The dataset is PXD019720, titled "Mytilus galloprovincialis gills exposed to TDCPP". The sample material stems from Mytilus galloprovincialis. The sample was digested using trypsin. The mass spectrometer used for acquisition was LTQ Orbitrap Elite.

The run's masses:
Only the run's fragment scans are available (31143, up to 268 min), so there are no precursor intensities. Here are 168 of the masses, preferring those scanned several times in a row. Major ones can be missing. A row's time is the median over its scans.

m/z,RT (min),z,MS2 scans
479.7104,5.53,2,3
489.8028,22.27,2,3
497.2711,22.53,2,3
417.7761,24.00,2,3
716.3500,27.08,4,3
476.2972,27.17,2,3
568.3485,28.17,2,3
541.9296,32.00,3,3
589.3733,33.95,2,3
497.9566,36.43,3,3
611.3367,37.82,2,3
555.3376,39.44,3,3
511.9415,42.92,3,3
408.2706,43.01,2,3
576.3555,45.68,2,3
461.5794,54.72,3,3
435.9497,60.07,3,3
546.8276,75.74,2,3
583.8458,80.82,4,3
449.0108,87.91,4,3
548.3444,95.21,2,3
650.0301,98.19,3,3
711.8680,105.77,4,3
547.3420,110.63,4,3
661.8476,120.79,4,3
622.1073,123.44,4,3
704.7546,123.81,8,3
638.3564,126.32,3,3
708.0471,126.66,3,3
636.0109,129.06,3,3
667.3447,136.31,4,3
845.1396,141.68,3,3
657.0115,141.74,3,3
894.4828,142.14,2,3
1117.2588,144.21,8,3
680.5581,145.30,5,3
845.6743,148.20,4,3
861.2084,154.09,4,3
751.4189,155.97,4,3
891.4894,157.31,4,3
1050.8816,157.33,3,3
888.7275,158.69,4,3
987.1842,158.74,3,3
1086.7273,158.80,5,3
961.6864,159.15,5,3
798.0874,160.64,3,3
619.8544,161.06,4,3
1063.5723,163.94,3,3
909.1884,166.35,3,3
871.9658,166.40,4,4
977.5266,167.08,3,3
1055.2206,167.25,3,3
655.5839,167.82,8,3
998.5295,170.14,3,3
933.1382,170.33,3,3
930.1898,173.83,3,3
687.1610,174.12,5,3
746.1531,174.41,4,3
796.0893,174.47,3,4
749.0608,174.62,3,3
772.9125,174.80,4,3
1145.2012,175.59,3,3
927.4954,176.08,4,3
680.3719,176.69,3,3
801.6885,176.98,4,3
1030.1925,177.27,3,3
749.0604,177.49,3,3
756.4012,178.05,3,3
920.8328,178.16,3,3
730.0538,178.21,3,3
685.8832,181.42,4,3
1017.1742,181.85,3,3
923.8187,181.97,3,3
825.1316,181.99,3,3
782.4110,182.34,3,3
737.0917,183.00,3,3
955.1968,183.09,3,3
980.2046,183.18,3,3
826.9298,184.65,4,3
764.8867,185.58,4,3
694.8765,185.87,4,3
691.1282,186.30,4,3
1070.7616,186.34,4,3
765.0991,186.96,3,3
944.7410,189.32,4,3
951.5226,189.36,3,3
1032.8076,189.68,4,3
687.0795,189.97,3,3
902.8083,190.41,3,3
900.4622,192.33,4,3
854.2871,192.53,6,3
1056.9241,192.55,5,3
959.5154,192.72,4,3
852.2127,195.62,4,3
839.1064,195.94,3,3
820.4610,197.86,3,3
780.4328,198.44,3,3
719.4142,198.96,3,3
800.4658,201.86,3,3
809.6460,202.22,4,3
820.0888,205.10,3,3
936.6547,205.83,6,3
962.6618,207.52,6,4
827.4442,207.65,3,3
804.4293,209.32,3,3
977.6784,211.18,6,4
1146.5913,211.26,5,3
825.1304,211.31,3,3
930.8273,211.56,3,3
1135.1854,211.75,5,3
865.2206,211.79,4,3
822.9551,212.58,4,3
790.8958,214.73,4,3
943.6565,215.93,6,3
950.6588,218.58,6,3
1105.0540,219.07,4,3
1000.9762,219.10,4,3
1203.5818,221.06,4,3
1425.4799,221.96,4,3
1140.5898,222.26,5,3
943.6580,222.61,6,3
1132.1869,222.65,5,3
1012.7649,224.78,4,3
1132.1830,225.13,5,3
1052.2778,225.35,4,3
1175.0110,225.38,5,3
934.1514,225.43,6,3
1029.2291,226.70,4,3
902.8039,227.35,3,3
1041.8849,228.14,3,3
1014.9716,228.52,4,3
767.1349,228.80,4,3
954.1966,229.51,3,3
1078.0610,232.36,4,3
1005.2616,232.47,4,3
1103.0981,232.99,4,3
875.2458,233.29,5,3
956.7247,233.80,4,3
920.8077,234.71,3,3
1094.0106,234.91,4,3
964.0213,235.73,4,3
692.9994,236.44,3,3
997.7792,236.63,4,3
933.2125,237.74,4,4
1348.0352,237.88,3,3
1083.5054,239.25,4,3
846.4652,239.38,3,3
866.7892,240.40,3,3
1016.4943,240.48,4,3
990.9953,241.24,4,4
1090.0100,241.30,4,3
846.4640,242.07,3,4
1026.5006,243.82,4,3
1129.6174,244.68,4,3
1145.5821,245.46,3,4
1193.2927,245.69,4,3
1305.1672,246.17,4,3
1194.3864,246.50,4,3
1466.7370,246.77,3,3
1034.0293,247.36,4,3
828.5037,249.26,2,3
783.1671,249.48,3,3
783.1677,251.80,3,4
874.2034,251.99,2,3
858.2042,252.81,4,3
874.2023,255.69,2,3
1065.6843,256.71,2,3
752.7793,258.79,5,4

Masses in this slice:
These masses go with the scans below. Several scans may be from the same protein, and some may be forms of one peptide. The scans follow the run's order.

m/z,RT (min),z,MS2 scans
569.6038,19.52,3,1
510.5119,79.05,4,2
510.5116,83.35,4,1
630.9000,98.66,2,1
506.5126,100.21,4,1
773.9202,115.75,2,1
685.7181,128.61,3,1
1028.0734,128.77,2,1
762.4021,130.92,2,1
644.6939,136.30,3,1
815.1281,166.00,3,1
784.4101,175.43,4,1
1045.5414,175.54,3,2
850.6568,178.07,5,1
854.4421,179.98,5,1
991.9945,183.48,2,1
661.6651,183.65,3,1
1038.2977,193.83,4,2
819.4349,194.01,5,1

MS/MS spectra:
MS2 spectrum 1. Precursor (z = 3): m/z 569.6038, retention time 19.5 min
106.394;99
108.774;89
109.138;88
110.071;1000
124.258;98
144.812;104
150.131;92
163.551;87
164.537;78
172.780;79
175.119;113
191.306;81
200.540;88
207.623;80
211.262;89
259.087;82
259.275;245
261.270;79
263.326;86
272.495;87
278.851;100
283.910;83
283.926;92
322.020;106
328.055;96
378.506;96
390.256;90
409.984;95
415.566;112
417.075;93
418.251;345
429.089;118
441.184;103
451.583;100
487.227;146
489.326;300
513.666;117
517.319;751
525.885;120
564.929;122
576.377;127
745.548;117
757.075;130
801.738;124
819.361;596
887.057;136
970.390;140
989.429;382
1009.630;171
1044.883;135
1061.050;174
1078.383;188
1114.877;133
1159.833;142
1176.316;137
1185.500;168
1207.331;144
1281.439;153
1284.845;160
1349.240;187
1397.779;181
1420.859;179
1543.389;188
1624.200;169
Match: [TMT6plex]-TSVHSM[Oxidation]GAADENSR (90%)
Fragment ions: 110.071 (imm(H)), 175.119 (y1), 390.256 (a2), 418.251 (b2), 487.227 (y4-H2O), 489.326 (a3), 517.319 (b3), 819.361 (y8), 989.429 (y10-CH4SO)

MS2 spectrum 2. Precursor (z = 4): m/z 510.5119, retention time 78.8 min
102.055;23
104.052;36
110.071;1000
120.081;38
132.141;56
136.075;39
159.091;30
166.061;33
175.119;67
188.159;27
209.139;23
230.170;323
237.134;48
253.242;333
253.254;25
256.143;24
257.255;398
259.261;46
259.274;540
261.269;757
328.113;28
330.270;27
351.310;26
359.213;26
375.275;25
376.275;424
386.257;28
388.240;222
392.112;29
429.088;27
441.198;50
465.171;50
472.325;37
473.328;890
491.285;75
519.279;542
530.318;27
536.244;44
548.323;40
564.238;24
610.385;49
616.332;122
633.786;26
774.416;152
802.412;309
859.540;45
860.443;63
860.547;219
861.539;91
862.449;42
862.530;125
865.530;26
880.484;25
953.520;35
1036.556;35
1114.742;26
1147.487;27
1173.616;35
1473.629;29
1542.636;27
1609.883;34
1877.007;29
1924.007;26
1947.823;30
Match: [TMT6plex]-GTMPWHM[Oxidation]EDVHPK[TMT6plex] (99%)
Fragment ions: 102.055 (imm(E)), 104.052 (imm(M)), 110.071 (imm(H)), 159.091 (imm(W)), 209.139 (internal VH-CO), 230.170 (cleaved tag), 237.134 (internal VH), 376.275 (y1), 388.240 (b2), 392.112 (internal M[Oxidation]ED), 473.328 (y2), 491.285 (a3), 519.279 (b3), 610.385 (y3), 616.332 (b4), 774.416 (a5), 802.412 (b5), 953.520 (y6), 1036.556 (y7-CH4SO), 1173.616 (y8-CH4SO)

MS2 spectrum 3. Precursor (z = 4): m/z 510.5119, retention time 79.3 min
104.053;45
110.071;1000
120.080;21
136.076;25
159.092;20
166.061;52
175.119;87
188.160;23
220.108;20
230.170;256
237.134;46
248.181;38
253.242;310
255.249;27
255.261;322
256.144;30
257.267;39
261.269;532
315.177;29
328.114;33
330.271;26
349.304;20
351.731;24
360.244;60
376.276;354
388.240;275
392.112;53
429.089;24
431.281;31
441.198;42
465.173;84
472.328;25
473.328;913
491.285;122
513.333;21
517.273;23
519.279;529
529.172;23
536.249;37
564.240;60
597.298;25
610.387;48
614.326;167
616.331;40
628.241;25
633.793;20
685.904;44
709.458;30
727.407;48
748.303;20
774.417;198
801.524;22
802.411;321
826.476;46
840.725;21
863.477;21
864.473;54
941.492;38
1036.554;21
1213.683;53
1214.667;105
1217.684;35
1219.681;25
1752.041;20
The same precursor as scan 2 and at about the same time. Recurring here: scan 2's b2, b3, b4, b5, y1, y2 and y3.
Match: [TMT6plex]-GTMPWHM[Oxidation]EDVHPK[TMT6plex] (99%)
Fragment ions: 104.053 (imm(M)), 110.071 (imm(H)), 159.092 (imm(W)), 230.170 (cleaved tag), 237.134 (internal VH), 360.244 (a2), 376.276 (y1), 388.240 (b2), 392.112 (internal M[Oxidation]ED), 473.328 (y2), 491.285 (a3), 519.279 (b3), 529.172 (internal HM[Oxidation]ED), 610.387 (y3), 616.331 (b4), 709.458 (y4), 774.417 (a5), 802.411 (b5)

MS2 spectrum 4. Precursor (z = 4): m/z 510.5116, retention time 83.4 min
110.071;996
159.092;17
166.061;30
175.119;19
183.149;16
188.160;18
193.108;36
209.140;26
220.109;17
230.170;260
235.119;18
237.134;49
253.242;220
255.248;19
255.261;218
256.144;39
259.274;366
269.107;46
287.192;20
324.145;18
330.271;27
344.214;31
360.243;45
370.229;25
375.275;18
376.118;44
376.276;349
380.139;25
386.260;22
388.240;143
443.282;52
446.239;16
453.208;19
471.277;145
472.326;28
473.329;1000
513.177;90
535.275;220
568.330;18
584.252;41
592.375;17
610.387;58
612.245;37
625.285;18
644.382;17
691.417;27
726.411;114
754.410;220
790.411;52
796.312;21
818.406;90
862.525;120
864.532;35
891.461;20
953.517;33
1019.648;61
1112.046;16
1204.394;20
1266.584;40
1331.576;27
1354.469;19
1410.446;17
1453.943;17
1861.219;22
Same precursor as scan 2, but 5 min later. A modification may sit on another residue here, which would move the fragments between the two sites. Shared peaks include that scan's b2, y1, y2, y3 and y6.
Match: [TMT6plex]-GTM[Oxidation]PWHMEDVHPK[TMT6plex] (99%)
Fragment ions: 110.071 (imm(H)), 159.092 (imm(W)), 209.140 (internal VH-CO), 230.170 (cleaved tag), 235.119 (internal HP), 237.134 (internal VH), 269.107 (internal HM), 287.192 (b1), 324.145 (internal WH), 360.243 (a2), 370.229 (b2-H2O), 376.118 (internal MED), 376.276 (y1), 388.240 (b2), 471.277 (b3-CH4SO), 473.329 (y2), 513.177 (internal HMED), 535.275 (b3), 568.330 (b4-CH4SO), 592.375 (y3-H2O), 610.387 (y3), 754.410 (b5-CH4SO), 790.411 (a5), 796.312 (internal PWHMED), 818.406 (b5), 953.517 (y6), 1266.584 (b9-CH4SO)

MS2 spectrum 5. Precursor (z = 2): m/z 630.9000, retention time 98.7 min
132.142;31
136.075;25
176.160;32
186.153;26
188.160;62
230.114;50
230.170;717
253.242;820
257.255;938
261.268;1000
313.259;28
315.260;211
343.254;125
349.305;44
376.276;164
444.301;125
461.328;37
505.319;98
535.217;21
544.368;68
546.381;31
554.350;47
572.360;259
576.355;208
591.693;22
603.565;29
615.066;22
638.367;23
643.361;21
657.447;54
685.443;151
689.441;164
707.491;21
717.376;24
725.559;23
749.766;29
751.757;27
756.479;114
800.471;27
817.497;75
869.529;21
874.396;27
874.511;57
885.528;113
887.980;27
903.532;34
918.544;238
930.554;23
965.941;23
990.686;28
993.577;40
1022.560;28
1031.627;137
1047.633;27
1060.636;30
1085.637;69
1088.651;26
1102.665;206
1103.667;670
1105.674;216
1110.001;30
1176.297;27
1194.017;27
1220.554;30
Match: [TMT6plex]-LTQIAEK[TMT6plex] (99%)
Fragment ions: 230.170 (cleaved tag), 315.260 (a1), 343.254 (b1), 376.276 (y1), 444.301 (b2), 505.319 (y2), 544.368 (a3), 554.350 (b3-H2O), 572.360 (b3), 576.355 (y3), 657.447 (a4), 685.443 (b4), 689.441 (y4), 756.479 (b5), 800.471 (y5-NH3), 817.497 (y5), 885.528 (b6), 918.544 (y6)

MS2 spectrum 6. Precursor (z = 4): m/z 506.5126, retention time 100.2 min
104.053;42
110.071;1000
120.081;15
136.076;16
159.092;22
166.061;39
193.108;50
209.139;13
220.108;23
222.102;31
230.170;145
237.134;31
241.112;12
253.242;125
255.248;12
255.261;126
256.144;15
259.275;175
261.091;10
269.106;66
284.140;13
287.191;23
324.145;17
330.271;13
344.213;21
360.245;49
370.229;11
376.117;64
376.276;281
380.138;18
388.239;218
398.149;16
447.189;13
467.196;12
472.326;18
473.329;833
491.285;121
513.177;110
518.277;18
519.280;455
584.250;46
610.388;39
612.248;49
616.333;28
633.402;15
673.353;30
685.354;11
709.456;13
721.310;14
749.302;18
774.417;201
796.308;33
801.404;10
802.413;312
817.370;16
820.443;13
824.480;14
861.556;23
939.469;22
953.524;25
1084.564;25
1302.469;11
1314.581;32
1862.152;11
Against scan 4, this peptide measures about 16.00 Da lighter. Recurring here: scan 4's b1, b2, y1, y2, y3 and y6. Shifted by that mass: scan 4's b3 to 519.280, b5 to 802.413.
Match: [TMT6plex]-GTMPWHMEDVHPK[TMT6plex] (99%)
Fragment ions: 104.053 (imm(M)), 110.071 (imm(H)), 159.092 (imm(W)), 209.139 (internal VH-CO), 230.170 (cleaved tag), 237.134 (internal VH), 241.112 (internal HM-CO), 256.144 (internal PW-CO), 261.091 (internal ME), 269.106 (internal HM), 284.140 (internal PW), 287.191 (b1), 324.145 (internal WH), 360.245 (a2), 370.229 (b2-H2O), 376.117 (internal MED), 376.276 (y1), 380.138 (internal HME-H2O), 388.239 (b2), 398.149 (internal HME), 473.329 (y2), 491.285 (a3), 513.177 (internal HMED), 519.280 (b3), 610.388 (y3), 616.333 (b4), 709.456 (y4), 774.417 (a5), 796.308 (internal PWHMED), 802.413 (b5), 824.480 (y5), 939.469 (b6), 953.524 (y6), 1084.564 (y7), 1314.581 (b9)

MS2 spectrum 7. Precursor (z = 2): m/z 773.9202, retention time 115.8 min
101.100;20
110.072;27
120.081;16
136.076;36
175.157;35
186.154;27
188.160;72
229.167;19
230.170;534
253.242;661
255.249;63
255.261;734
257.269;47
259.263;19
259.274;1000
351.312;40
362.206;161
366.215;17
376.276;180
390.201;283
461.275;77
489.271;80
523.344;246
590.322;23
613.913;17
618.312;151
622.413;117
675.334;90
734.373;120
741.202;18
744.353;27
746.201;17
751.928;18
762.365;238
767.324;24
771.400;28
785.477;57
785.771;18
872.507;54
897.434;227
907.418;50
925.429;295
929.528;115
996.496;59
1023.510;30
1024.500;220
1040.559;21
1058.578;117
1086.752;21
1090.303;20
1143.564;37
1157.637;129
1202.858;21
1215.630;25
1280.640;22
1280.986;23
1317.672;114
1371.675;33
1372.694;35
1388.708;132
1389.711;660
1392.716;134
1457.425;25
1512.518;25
Match: [TMT6plex]-C[Carbamidomethyl]VEGSYVFK[TMT6plex] (99%)
Fragment ions: 120.081 (imm(F)), 136.076 (imm(Y)), 230.170 (cleaved tag), 362.206 (a1), 376.276 (y1), 390.201 (b1), 461.275 (a2), 489.271 (b2), 523.344 (y2), 590.322 (a3), 618.312 (b3), 622.413 (y3), 675.334 (b4), 734.373 (a5), 744.353 (b5-H2O), 762.365 (b5), 785.477 (y4), 872.507 (y5), 897.434 (a6), 907.418 (b6-H2O), 925.429 (b6), 929.528 (y6), 996.496 (a7), 1024.500 (b7), 1040.559 (y7-H2O), 1058.578 (y7), 1157.637 (y8)

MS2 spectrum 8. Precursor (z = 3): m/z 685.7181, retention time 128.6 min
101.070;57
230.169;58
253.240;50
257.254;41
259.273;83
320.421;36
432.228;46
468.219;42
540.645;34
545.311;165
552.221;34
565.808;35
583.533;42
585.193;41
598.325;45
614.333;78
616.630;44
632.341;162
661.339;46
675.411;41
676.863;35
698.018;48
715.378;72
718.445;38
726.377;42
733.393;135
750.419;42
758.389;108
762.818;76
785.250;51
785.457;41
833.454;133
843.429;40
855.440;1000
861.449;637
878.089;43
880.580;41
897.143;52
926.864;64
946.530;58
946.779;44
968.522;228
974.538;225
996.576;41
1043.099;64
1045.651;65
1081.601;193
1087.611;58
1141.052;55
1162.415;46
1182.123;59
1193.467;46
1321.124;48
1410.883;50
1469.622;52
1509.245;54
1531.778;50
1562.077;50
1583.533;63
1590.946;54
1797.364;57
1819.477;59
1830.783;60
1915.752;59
Match: [TMT6plex]-DSLSTQIIIPQNQVNR (99%)
Fragment ions: 101.070 (imm(Q)), 230.169 (cleaved tag), 432.228 (b2), 468.219 (internal PQNQ), 545.311 (b3), 614.333 (b4-H2O), 632.341 (b4), 715.378 (b5-H2O), 733.393 (b5), 758.389 (y6), 833.454 (a6), 843.429 (b6-H2O), 855.440 (y7), 861.449 (b6), 968.522 (y8), 974.538 (b7), 1081.601 (y9), 1087.611 (b8)

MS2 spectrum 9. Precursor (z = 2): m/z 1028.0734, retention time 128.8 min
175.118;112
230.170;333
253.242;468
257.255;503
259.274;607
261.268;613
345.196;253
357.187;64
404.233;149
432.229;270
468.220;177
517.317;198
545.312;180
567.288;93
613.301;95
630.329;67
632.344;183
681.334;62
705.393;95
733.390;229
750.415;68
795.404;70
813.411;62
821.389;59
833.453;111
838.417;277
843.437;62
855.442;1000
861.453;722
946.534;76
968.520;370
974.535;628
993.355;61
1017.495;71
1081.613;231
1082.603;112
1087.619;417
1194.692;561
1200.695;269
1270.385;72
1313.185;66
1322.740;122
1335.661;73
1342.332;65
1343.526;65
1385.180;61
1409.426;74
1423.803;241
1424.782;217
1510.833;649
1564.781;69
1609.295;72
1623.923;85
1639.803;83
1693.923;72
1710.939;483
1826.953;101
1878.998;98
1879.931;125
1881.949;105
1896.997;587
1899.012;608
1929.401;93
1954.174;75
The same neutral mass as scan 8, in a different charge state and at about the same time. Shared peaks include scan 8's b4, b5, b6, b7, b8, y7, y8 and y9.
Match: [TMT6plex]-DSLSTQIIIPQNQVNR (99%)
Fragment ions: 175.118 (y1), 230.170 (cleaved tag), 345.196 (b1), 404.233 (a2), 432.229 (b2), 468.220 (internal PQNQ), 517.317 (a3), 545.312 (b3), 567.288 (internal PQNQV), 613.301 (y5-NH3), 630.329 (y5), 632.344 (b4), 681.334 (internal PQNQVN), 705.393 (a5), 733.390 (b5), 833.453 (a6), 838.417 (y7-NH3), 843.437 (b6-H2O), 855.442 (y7), 861.453 (b6), 946.534 (a7), 968.520 (y8), 974.535 (b7), 1081.613 (y9), 1087.619 (b8), 1194.692 (y10), 1200.695 (b9), 1322.740 (y11), 1423.803 (y12), 1510.833 (y13), 1623.923 (y14), 1693.923 (y15-NH3), 1710.939 (y15)

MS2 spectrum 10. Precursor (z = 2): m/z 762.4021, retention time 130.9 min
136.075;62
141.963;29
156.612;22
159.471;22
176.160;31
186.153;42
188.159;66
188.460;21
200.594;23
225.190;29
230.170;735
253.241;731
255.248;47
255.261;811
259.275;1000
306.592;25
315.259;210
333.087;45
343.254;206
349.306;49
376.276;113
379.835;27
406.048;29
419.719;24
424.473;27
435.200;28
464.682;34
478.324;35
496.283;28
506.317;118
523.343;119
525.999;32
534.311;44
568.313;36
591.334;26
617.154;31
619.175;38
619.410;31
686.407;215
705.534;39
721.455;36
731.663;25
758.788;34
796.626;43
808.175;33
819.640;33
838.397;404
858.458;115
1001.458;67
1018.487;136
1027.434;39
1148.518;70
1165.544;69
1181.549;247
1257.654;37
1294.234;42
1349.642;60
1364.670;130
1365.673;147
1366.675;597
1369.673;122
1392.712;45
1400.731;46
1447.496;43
Match: [TMT6plex]-IYC[Carbamidomethyl]GDYFK[TMT6plex] (99%)
Fragment ions: 136.075 (imm(Y)), 230.170 (cleaved tag), 315.259 (a1), 333.087 (internal C[Carbamidomethyl]GD), 343.254 (b1), 376.276 (y1), 478.324 (a2), 506.317 (b2), 523.343 (y2), 686.407 (y3), 838.397 (b5), 858.458 (y5), 1001.458 (b6), 1018.487 (y6), 1148.518 (b7), 1181.549 (y7)

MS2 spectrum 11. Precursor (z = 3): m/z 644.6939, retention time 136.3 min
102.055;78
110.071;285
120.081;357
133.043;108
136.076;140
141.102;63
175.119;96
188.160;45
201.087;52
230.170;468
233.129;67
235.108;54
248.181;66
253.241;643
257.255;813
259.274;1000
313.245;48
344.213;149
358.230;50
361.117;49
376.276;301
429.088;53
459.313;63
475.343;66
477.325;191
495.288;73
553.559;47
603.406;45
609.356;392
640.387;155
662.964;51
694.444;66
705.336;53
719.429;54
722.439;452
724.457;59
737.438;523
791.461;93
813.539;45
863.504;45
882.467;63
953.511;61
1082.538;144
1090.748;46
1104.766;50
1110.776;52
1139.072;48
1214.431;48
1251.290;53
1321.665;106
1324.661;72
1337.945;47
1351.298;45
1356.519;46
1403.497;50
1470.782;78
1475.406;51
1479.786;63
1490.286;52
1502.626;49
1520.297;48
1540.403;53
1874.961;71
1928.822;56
Match: [TMT6plex]-NPPALC[Carbamidomethyl]AELPYTK[TMT6plex] (99%)
Fragment ions: 102.055 (imm(E)), 133.043 (imm(C(cam))), 136.076 (imm(Y)), 230.170 (cleaved tag), 344.213 (b1), 361.117 (internal C[Carbamidomethyl]AE), 376.276 (y1), 459.313 (y2-H2O), 477.325 (y2), 609.356 (b4), 640.387 (y3), 694.444 (a5), 719.429 (y4-H2O), 722.439 (b5), 737.438 (y4), 882.467 (b6), 953.511 (b7)

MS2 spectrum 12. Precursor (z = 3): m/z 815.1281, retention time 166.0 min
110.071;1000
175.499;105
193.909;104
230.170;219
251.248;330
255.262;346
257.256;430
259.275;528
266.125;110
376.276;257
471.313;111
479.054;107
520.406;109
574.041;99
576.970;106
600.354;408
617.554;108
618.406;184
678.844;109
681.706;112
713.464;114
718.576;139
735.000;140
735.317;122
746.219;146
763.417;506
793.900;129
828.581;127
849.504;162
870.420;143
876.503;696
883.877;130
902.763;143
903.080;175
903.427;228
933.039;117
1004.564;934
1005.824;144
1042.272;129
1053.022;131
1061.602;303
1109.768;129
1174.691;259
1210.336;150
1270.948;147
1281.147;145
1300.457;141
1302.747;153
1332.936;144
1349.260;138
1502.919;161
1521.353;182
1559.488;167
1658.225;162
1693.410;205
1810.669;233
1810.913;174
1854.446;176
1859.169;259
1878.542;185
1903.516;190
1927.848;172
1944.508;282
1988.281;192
Match: [TMT6plex]-QLEYLQHQLSDLQLEK[TMT6plex] (95%)
Fragment ions: 110.071 (imm(H)), 230.170 (cleaved tag), 376.276 (y1), 471.313 (b2), 600.354 (b3), 618.406 (y3), 763.417 (b4), 876.503 (b5), 1004.564 (b6), 1061.602 (y7), 1174.691 (y8), 1302.747 (y9)

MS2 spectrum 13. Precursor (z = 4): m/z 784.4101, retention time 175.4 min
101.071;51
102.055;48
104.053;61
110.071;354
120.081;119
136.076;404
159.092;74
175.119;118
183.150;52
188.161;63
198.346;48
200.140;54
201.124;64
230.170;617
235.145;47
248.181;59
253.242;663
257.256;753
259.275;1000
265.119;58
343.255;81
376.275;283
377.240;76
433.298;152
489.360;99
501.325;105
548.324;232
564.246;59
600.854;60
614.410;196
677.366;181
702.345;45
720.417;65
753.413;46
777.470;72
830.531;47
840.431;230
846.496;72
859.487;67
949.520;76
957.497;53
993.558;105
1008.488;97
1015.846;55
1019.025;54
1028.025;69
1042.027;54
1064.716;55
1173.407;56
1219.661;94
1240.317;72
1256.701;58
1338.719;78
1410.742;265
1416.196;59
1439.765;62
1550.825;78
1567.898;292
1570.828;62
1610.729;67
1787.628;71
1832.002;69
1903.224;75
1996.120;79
Match: [TMT6plex]-LSAIYGGTYMLDRPDAEIVYEDGK[TMT6plex] (90%)
Fragment ions: 102.055 (imm(E)), 104.053 (imm(M)), 136.076 (imm(Y)), 230.170 (cleaved tag), 343.255 (b1), 376.275 (y1), 433.298 (y2), 501.325 (b3), 548.324 (y3), 614.410 (b4), 677.366 (y4), 777.470 (b5), 840.431 (y5), 1042.027 (b17^2)

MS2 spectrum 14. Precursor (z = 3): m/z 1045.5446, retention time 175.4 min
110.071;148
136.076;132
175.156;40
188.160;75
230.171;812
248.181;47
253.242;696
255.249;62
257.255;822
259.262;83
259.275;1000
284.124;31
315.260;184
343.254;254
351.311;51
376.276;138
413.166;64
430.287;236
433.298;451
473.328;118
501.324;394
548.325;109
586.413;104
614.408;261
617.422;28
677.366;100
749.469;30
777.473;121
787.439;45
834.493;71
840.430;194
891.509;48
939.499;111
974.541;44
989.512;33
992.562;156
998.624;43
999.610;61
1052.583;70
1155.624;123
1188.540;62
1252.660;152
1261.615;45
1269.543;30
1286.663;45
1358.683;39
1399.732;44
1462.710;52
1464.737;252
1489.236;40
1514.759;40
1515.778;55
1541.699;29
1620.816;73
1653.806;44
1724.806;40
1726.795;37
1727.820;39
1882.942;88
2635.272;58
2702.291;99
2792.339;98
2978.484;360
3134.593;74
Same neutral mass as scan 13, in a different charge state and at about the same time. Recurring here: that scan's b3, b4, b5, y1, y2, y3, y4 and y5.
Match: [TMT6plex]-LSAIYGGTYMLDRPDAEIVYEDGK[TMT6plex] (99%)
Fragment ions: 136.076 (imm(Y)), 230.171 (cleaved tag), 284.124 (internal PDA), 315.260 (a1), 343.254 (b1), 376.276 (y1), 413.166 (internal PDAE), 430.287 (b2), 433.298 (y2), 473.328 (a3), 501.324 (b3), 548.325 (y3), 586.413 (a4), 614.408 (b4), 677.366 (y4), 777.473 (b5), 834.493 (b6), 840.430 (y5), 891.509 (b7), 939.499 (y6), 974.541 (b8-H2O), 992.562 (b8), 1052.583 (y7), 1155.624 (b9), 1252.660 (y9), 1286.663 (b10), 1464.737 (y11), 1882.942 (b15), 2792.339 (y23), 3134.593 (prec)

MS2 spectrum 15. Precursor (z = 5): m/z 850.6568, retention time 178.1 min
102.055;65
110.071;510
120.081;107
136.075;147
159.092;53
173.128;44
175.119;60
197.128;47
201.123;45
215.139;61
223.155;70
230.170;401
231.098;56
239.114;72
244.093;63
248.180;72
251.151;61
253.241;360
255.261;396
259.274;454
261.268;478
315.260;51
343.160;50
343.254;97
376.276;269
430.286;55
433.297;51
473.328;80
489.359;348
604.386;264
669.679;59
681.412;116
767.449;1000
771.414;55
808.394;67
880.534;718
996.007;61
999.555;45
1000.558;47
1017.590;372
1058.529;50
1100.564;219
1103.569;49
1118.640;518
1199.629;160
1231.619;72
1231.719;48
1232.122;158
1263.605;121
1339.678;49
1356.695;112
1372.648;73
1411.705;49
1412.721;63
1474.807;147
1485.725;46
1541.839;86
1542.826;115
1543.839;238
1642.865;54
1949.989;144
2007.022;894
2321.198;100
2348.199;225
Match: [TMT6plex]-RGAPC[Carbamidomethyl]VTEVPDRPVGEGPPFNLTVNEITHLYDLK[TMT6plex] (99%)
Fragment ions: 102.055 (imm(E)), 110.071 (imm(H)), 120.081 (imm(F)), 136.075 (imm(Y)), 173.128 (internal VT-CO), 197.128 (internal VP), 201.123 (internal VT), 215.139 (internal LT), 223.155 (internal HL-CO), 230.170 (cleaved tag), 231.098 (internal TE), 239.114 (internal TH), 244.093 (internal NE), 251.151 (internal HL), 343.160 (internal VNE), 376.276 (y1), 489.359 (y2), 604.386 (y3), 669.679 (b17^3), 767.449 (y4), 771.414 (b5), 880.534 (y5), 1000.558 (y6-NH3), 1017.590 (y6), 1100.564 (b8), 1118.640 (y7), 1199.629 (b9), 1231.619 (b21^2), 1231.719 (y8), 1232.122 (b21^2 13C), 1411.705 (b11), 1474.807 (y10), 1949.989 (b16), 2007.022 (b17), 2348.199 (b20)

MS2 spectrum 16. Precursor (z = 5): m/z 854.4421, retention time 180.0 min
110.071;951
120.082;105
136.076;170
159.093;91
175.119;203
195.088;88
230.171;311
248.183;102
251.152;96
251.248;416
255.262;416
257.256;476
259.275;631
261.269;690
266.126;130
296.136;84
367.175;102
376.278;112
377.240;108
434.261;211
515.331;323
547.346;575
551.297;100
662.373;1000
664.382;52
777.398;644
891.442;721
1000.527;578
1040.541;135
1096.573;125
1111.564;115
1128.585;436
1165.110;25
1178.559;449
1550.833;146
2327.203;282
Match: [TMT6plex]-FGLDN[Deamidated]NTADVTGHALALHLNEAYK[TMT6plex]DQPC[Carbamidomethyl]LDLINR (85%); something unlisted (15%)
Fragment ions: 110.071 (imm(H)), 120.082 (imm(F)), 136.076 (imm(Y)), 175.119 (y1), 195.088 (internal GH), 230.171 (cleaved tag), 251.152 (internal LH), 266.126 (internal GHA), 296.136 (internal TGH), 367.175 (internal TGHA), 377.240 (b1), 434.261 (b2), 515.331 (y4), 547.346 (b3), 662.373 (b4), 777.398 (b5), 891.442 (b6), 1000.527 (y8), 1111.564 (y9-NH3), 1128.585 (y9), 1178.559 (b9)

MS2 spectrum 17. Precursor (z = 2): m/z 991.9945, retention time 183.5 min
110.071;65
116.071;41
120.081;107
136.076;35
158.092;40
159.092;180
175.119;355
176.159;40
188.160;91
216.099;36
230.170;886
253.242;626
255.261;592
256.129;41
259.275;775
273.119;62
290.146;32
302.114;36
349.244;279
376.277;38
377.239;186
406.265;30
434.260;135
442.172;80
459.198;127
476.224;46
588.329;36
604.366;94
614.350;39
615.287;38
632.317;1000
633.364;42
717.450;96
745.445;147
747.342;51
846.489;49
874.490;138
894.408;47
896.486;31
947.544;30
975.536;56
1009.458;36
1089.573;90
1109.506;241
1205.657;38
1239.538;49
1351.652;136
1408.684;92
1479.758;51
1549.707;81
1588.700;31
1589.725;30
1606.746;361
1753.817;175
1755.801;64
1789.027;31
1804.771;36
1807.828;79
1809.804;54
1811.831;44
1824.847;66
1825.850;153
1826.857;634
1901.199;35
Match: [TMT6plex]-FGPTLETNFDGVWDR (99%)
Fragment ions: 120.081 (imm(F)), 158.092 (y1-NH3), 159.092 (imm(W)), 175.119 (y1), 216.099 (internal TN), 230.170 (cleaved tag), 256.129 (internal GPT), 273.119 (y2-NH3), 290.146 (y2), 302.114 (internal WD), 349.244 (a1), 377.239 (b1), 406.265 (a2), 434.260 (b2), 459.198 (y3-NH3), 476.224 (y3), 614.350 (b4-H2O), 615.287 (y5-NH3), 632.317 (y5), 717.450 (a5), 745.445 (b5), 747.342 (y6), 846.489 (a6), 874.490 (b6), 894.408 (y7), 947.544 (a7), 975.536 (b7), 1089.573 (b8), 1109.506 (y9), 1408.684 (b11), 1549.707 (y13), 1589.725 (y14-NH3), 1606.746 (y14)

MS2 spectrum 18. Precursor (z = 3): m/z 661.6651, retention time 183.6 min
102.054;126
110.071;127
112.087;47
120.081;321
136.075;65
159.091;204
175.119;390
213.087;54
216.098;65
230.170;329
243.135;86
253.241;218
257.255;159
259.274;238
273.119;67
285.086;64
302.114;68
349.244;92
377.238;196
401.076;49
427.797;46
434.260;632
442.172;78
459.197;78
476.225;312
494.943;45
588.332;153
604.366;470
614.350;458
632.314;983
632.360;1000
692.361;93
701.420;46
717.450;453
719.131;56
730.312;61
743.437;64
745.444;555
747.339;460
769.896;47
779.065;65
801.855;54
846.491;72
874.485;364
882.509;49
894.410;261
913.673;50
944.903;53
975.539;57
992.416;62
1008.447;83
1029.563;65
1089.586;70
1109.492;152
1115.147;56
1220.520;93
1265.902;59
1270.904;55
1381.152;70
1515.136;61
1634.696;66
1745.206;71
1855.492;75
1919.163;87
Same neutral mass as scan 17, at another charge and at about the same time. Recurring here: that scan's b7, b8, y1, y3, y5, y6, y7 and y9.
Match: [TMT6plex]-FGPTLETNFDGVWDR (99%)
Fragment ions: 102.054 (imm(E)), 112.087 (imm(R-NH3)), 120.081 (imm(F)), 159.091 (imm(W)), 175.119 (y1), 216.098 (internal TN), 230.170 (cleaved tag), 243.135 (internal LE), 273.119 (y2-NH3), 302.114 (internal WD), 349.244 (a1), 377.238 (b1), 434.260 (b2), 459.197 (y3-NH3), 476.225 (y3), 604.366 (a4), 614.350 (b4-H2O), 632.314 (y5), 632.360 (b4), 717.450 (a5), 730.312 (y6-NH3), 745.444 (b5), 747.339 (y6), 846.491 (a6), 874.485 (b6), 894.410 (y7), 975.539 (b7), 1008.447 (y8), 1089.586 (b8), 1109.492 (y9)

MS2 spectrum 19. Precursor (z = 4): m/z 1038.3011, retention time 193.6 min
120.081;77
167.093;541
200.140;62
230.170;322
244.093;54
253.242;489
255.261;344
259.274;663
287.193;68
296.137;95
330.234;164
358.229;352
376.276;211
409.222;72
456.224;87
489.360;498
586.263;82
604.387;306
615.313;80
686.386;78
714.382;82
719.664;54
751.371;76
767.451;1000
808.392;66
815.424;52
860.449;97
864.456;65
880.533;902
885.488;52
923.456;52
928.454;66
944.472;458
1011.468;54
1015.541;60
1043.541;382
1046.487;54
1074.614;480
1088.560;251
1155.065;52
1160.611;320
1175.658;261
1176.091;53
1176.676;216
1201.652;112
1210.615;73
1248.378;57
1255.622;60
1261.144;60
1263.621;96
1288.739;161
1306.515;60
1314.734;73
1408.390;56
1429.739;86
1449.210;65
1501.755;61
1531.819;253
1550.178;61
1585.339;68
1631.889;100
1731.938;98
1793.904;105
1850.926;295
Compared with scan 15, the neutral mass is about 99.07 Da lighter. Shared peaks include that scan's y1, y2, y3, y4 and y5. Moved by the same mass: scan 15's b16 to 1850.926.
Match: [TMT6plex]-GAPC[Carbamidomethyl]VTEVPDRPVGEGPPFNLTVNEITH[Carbamidomethyl]LYDLK[TMT6plex] (90%)
Fragment ions: 120.081 (imm(F)), 230.170 (cleaved tag), 244.093 (internal NE), 287.193 (b1), 296.137 (internal TH[Carbamidomethyl]), 330.234 (a2), 358.229 (b2), 376.276 (y1), 409.222 (internal ITH[Carbamidomethyl]), 456.224 (internal PPFN), 489.360 (y2), 586.263 (internal H[Carbamidomethyl]LYD), 604.387 (y3), 615.313 (b4), 686.386 (a5), 714.382 (b5), 767.451 (y4), 815.424 (b6), 880.533 (y5), 944.472 (b7), 1015.541 (a8), 1043.541 (b8), 1074.614 (y6), 1175.658 (y7), 1255.622 (b10), 1288.739 (y8), 1531.819 (y10), 1731.938 (y12), 1793.904 (b15), 1850.926 (b16)

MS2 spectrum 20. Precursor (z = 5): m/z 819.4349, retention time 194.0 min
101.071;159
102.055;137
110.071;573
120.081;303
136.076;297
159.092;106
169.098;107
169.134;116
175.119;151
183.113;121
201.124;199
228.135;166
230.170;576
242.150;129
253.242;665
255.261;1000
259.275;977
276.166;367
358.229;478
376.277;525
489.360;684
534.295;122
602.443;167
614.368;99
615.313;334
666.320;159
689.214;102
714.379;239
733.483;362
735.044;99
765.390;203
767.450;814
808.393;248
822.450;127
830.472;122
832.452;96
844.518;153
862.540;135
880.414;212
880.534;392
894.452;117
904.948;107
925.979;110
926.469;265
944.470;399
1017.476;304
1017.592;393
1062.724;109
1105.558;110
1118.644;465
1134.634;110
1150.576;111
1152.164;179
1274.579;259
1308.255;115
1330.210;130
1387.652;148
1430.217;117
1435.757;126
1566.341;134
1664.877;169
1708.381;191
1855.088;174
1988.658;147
Against scan 19, the neutral mass is about 57.04 Da lighter. The peaks in common include scan 19's b2, b4, b5, b7, y1, y2, y4 and y5. Moved by the same mass: scan 19's y6 to 1017.592, y7 to 1118.644.
Match: [TMT6plex]-GAPC[Carbamidomethyl]VTEVPDRPVGEGPPFNLTVNEITHLYDLK[TMT6plex] (90%)
Fragment ions: 102.055 (imm(E)), 110.071 (imm(H)), 120.081 (imm(F)), 136.076 (imm(Y)), 169.098 (internal AP), 183.113 (internal VT-H2O), 201.124 (internal VT), 228.135 (internal NL), 230.170 (cleaved tag), 358.229 (b2), 376.277 (y1), 489.360 (y2), 615.313 (b4), 714.379 (b5), 767.450 (y4), 880.534 (y5), 926.469 (b7-H2O), 944.470 (b7), 1017.592 (y6), 1118.644 (y7), 1566.341 (y26-H2O^2), 1664.877 (b14)

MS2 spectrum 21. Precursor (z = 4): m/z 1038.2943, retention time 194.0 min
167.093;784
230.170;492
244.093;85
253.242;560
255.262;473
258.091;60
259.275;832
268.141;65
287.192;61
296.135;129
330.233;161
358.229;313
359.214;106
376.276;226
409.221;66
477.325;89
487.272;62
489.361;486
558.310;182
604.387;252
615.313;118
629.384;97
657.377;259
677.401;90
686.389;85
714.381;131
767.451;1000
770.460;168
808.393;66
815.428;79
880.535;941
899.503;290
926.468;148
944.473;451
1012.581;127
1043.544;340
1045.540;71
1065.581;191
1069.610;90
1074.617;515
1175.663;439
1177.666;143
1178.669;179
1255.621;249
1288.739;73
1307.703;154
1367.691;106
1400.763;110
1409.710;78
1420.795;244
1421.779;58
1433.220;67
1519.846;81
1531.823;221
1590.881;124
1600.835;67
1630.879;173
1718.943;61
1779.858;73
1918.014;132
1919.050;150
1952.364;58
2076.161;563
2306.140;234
Same precursor as scan 19 and at about the same time. Recurring here: that scan's y2, y3, y4, y5, y6, y7, y8 and y10.
Match: [TMT6plex]-GAPC[Carbamidomethyl]VTEVPDRPVGEGPPFNLTVNEITH[Carbamidomethyl]LYDLK[TMT6plex] (90%)
Fragment ions: 230.170 (cleaved tag), 244.093 (internal NE), 258.091 (internal PC[Carbamidomethyl]), 268.141 (internal TH[Carbamidomethyl]-CO), 287.192 (b1), 296.135 (internal TH[Carbamidomethyl]), 330.233 (a2), 358.229 (b2), 376.276 (y1), 409.221 (internal ITH[Carbamidomethyl]), 489.361 (y2), 604.387 (y3), 615.313 (b4), 686.389 (a5), 714.381 (b5), 767.451 (y4), 815.428 (b6), 880.535 (y5), 926.468 (b7-H2O), 944.473 (b7), 1043.544 (b8), 1074.617 (y6), 1175.663 (y7), 1255.621 (b10), 1288.739 (y8), 1400.763 (y9-NH3), 1531.823 (y10), 2306.140 (b20)

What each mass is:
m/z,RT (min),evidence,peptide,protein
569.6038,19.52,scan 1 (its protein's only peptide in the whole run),[TMT6plex]-TSVHSM[Oxidation]GAADENSR,Exonuclease domain-containing protein (A0A8B6DAI3) (rests on one peptide)
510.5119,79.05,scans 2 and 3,[TMT6plex]-GTMPWHM[Oxidation]EDVHPK[TMT6plex],thiopurine S-methyltransferase (A0A8B6DL36)
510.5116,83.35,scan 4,[TMT6plex]-GTM[Oxidation]PWHMEDVHPK[TMT6plex],thiopurine S-methyltransferase (A0A8B6DL36)
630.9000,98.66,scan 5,[TMT6plex]-LTQIAEK[TMT6plex],Dynactin 2 (A0A8B6GFK9)
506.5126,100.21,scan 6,[TMT6plex]-GTMPWHMEDVHPK[TMT6plex],thiopurine S-methyltransferase (A0A8B6DL36)
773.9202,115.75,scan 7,[TMT6plex]-C[Carbamidomethyl]VEGSYVFK[TMT6plex],Rab GDP dissociation inhibitor (A0A8B6BG90)
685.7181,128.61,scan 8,[TMT6plex]-DSLSTQIIIPQNQVNR,Rab GDP dissociation inhibitor (A0A8B6BG90)
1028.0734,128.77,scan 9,[TMT6plex]-DSLSTQIIIPQNQVNR,Rab GDP dissociation inhibitor (A0A8B6BG90)
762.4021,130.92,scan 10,[TMT6plex]-IYC[Carbamidomethyl]GDYFK[TMT6plex],thiopurine S-methyltransferase (A0A8B6DL36)
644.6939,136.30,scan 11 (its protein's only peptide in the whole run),[TMT6plex]-NPPALC[Carbamidomethyl]AELPYTK[TMT6plex],DUF4773 domain-containing protein (A0A8B6C8C8) (rests on one peptide)
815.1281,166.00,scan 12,[TMT6plex]-QLEYLQHQLSDLQLEK[TMT6plex],Dynactin 2 (A0A8B6GFK9)
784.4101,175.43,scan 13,[TMT6plex]-LSAIYGGTYMLDRPDAEIVYEDGK[TMT6plex],Rab GDP dissociation inhibitor (A0A8B6BG90)
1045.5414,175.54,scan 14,[TMT6plex]-LSAIYGGTYMLDRPDAEIVYEDGK[TMT6plex],Rab GDP dissociation inhibitor (A0A8B6BG90)
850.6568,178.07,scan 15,[TMT6plex]-RGAPC[Carbamidomethyl]VTEVPDRPVGEGPPFNLTVNEITHLYDLK[TMT6plex],thiopurine S-methyltransferase (A0A8B6DL36)
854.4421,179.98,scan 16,[TMT6plex]-FGLDN[Deamidated]NTADVTGHALALHLNEAYK[TMT6plex]DQPC[Carbamidomethyl]LDLINR,Rab GDP dissociation inhibitor (A0A8B6BG90)
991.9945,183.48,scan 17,[TMT6plex]-FGPTLETNFDGVWDR,thiopurine S-methyltransferase (A0A8B6DL36)
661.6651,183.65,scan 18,[TMT6plex]-FGPTLETNFDGVWDR,thiopurine S-methyltransferase (A0A8B6DL36)
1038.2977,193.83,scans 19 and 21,[TMT6plex]-GAPC[Carbamidomethyl]VTEVPDRPVGEGPPFNLTVNEITH[Carbamidomethyl]LYDLK[TMT6plex],thiopurine S-methyltransferase (A0A8B6DL36)
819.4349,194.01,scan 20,[TMT6plex]-GAPC[Carbamidomethyl]VTEVPDRPVGEGPPFNLTVNEITHLYDLK[TMT6plex],thiopurine S-methyltransferase (A0A8B6DL36)

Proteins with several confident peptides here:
- Scans 2, 3, 4, 6, 10, 15, 17, 18, 19, 20 and 21: 5 peptides of thiopurine S-methyltransferase (MGAL_10B062599, A0A8B6DL36). These scans cover residues 10-22, 103-125 and 149-182 of its 214 residues.
- Scans 5 and 12: 2 peptides of Dynactin 2 (MGAL_10B003874, A0A8B6GFK9). These scans cover residues 144-159 and 290-296 of its 401 residues.
- Scans 7, 8, 9, 13, 14 and 16: 4 peptides of Rab GDP dissociation inhibitor (MGAL_10B006587, A0A8B6BG90). These scans cover residues 103-111, 174-207, 240-263 and 312-327 of its 440 residues.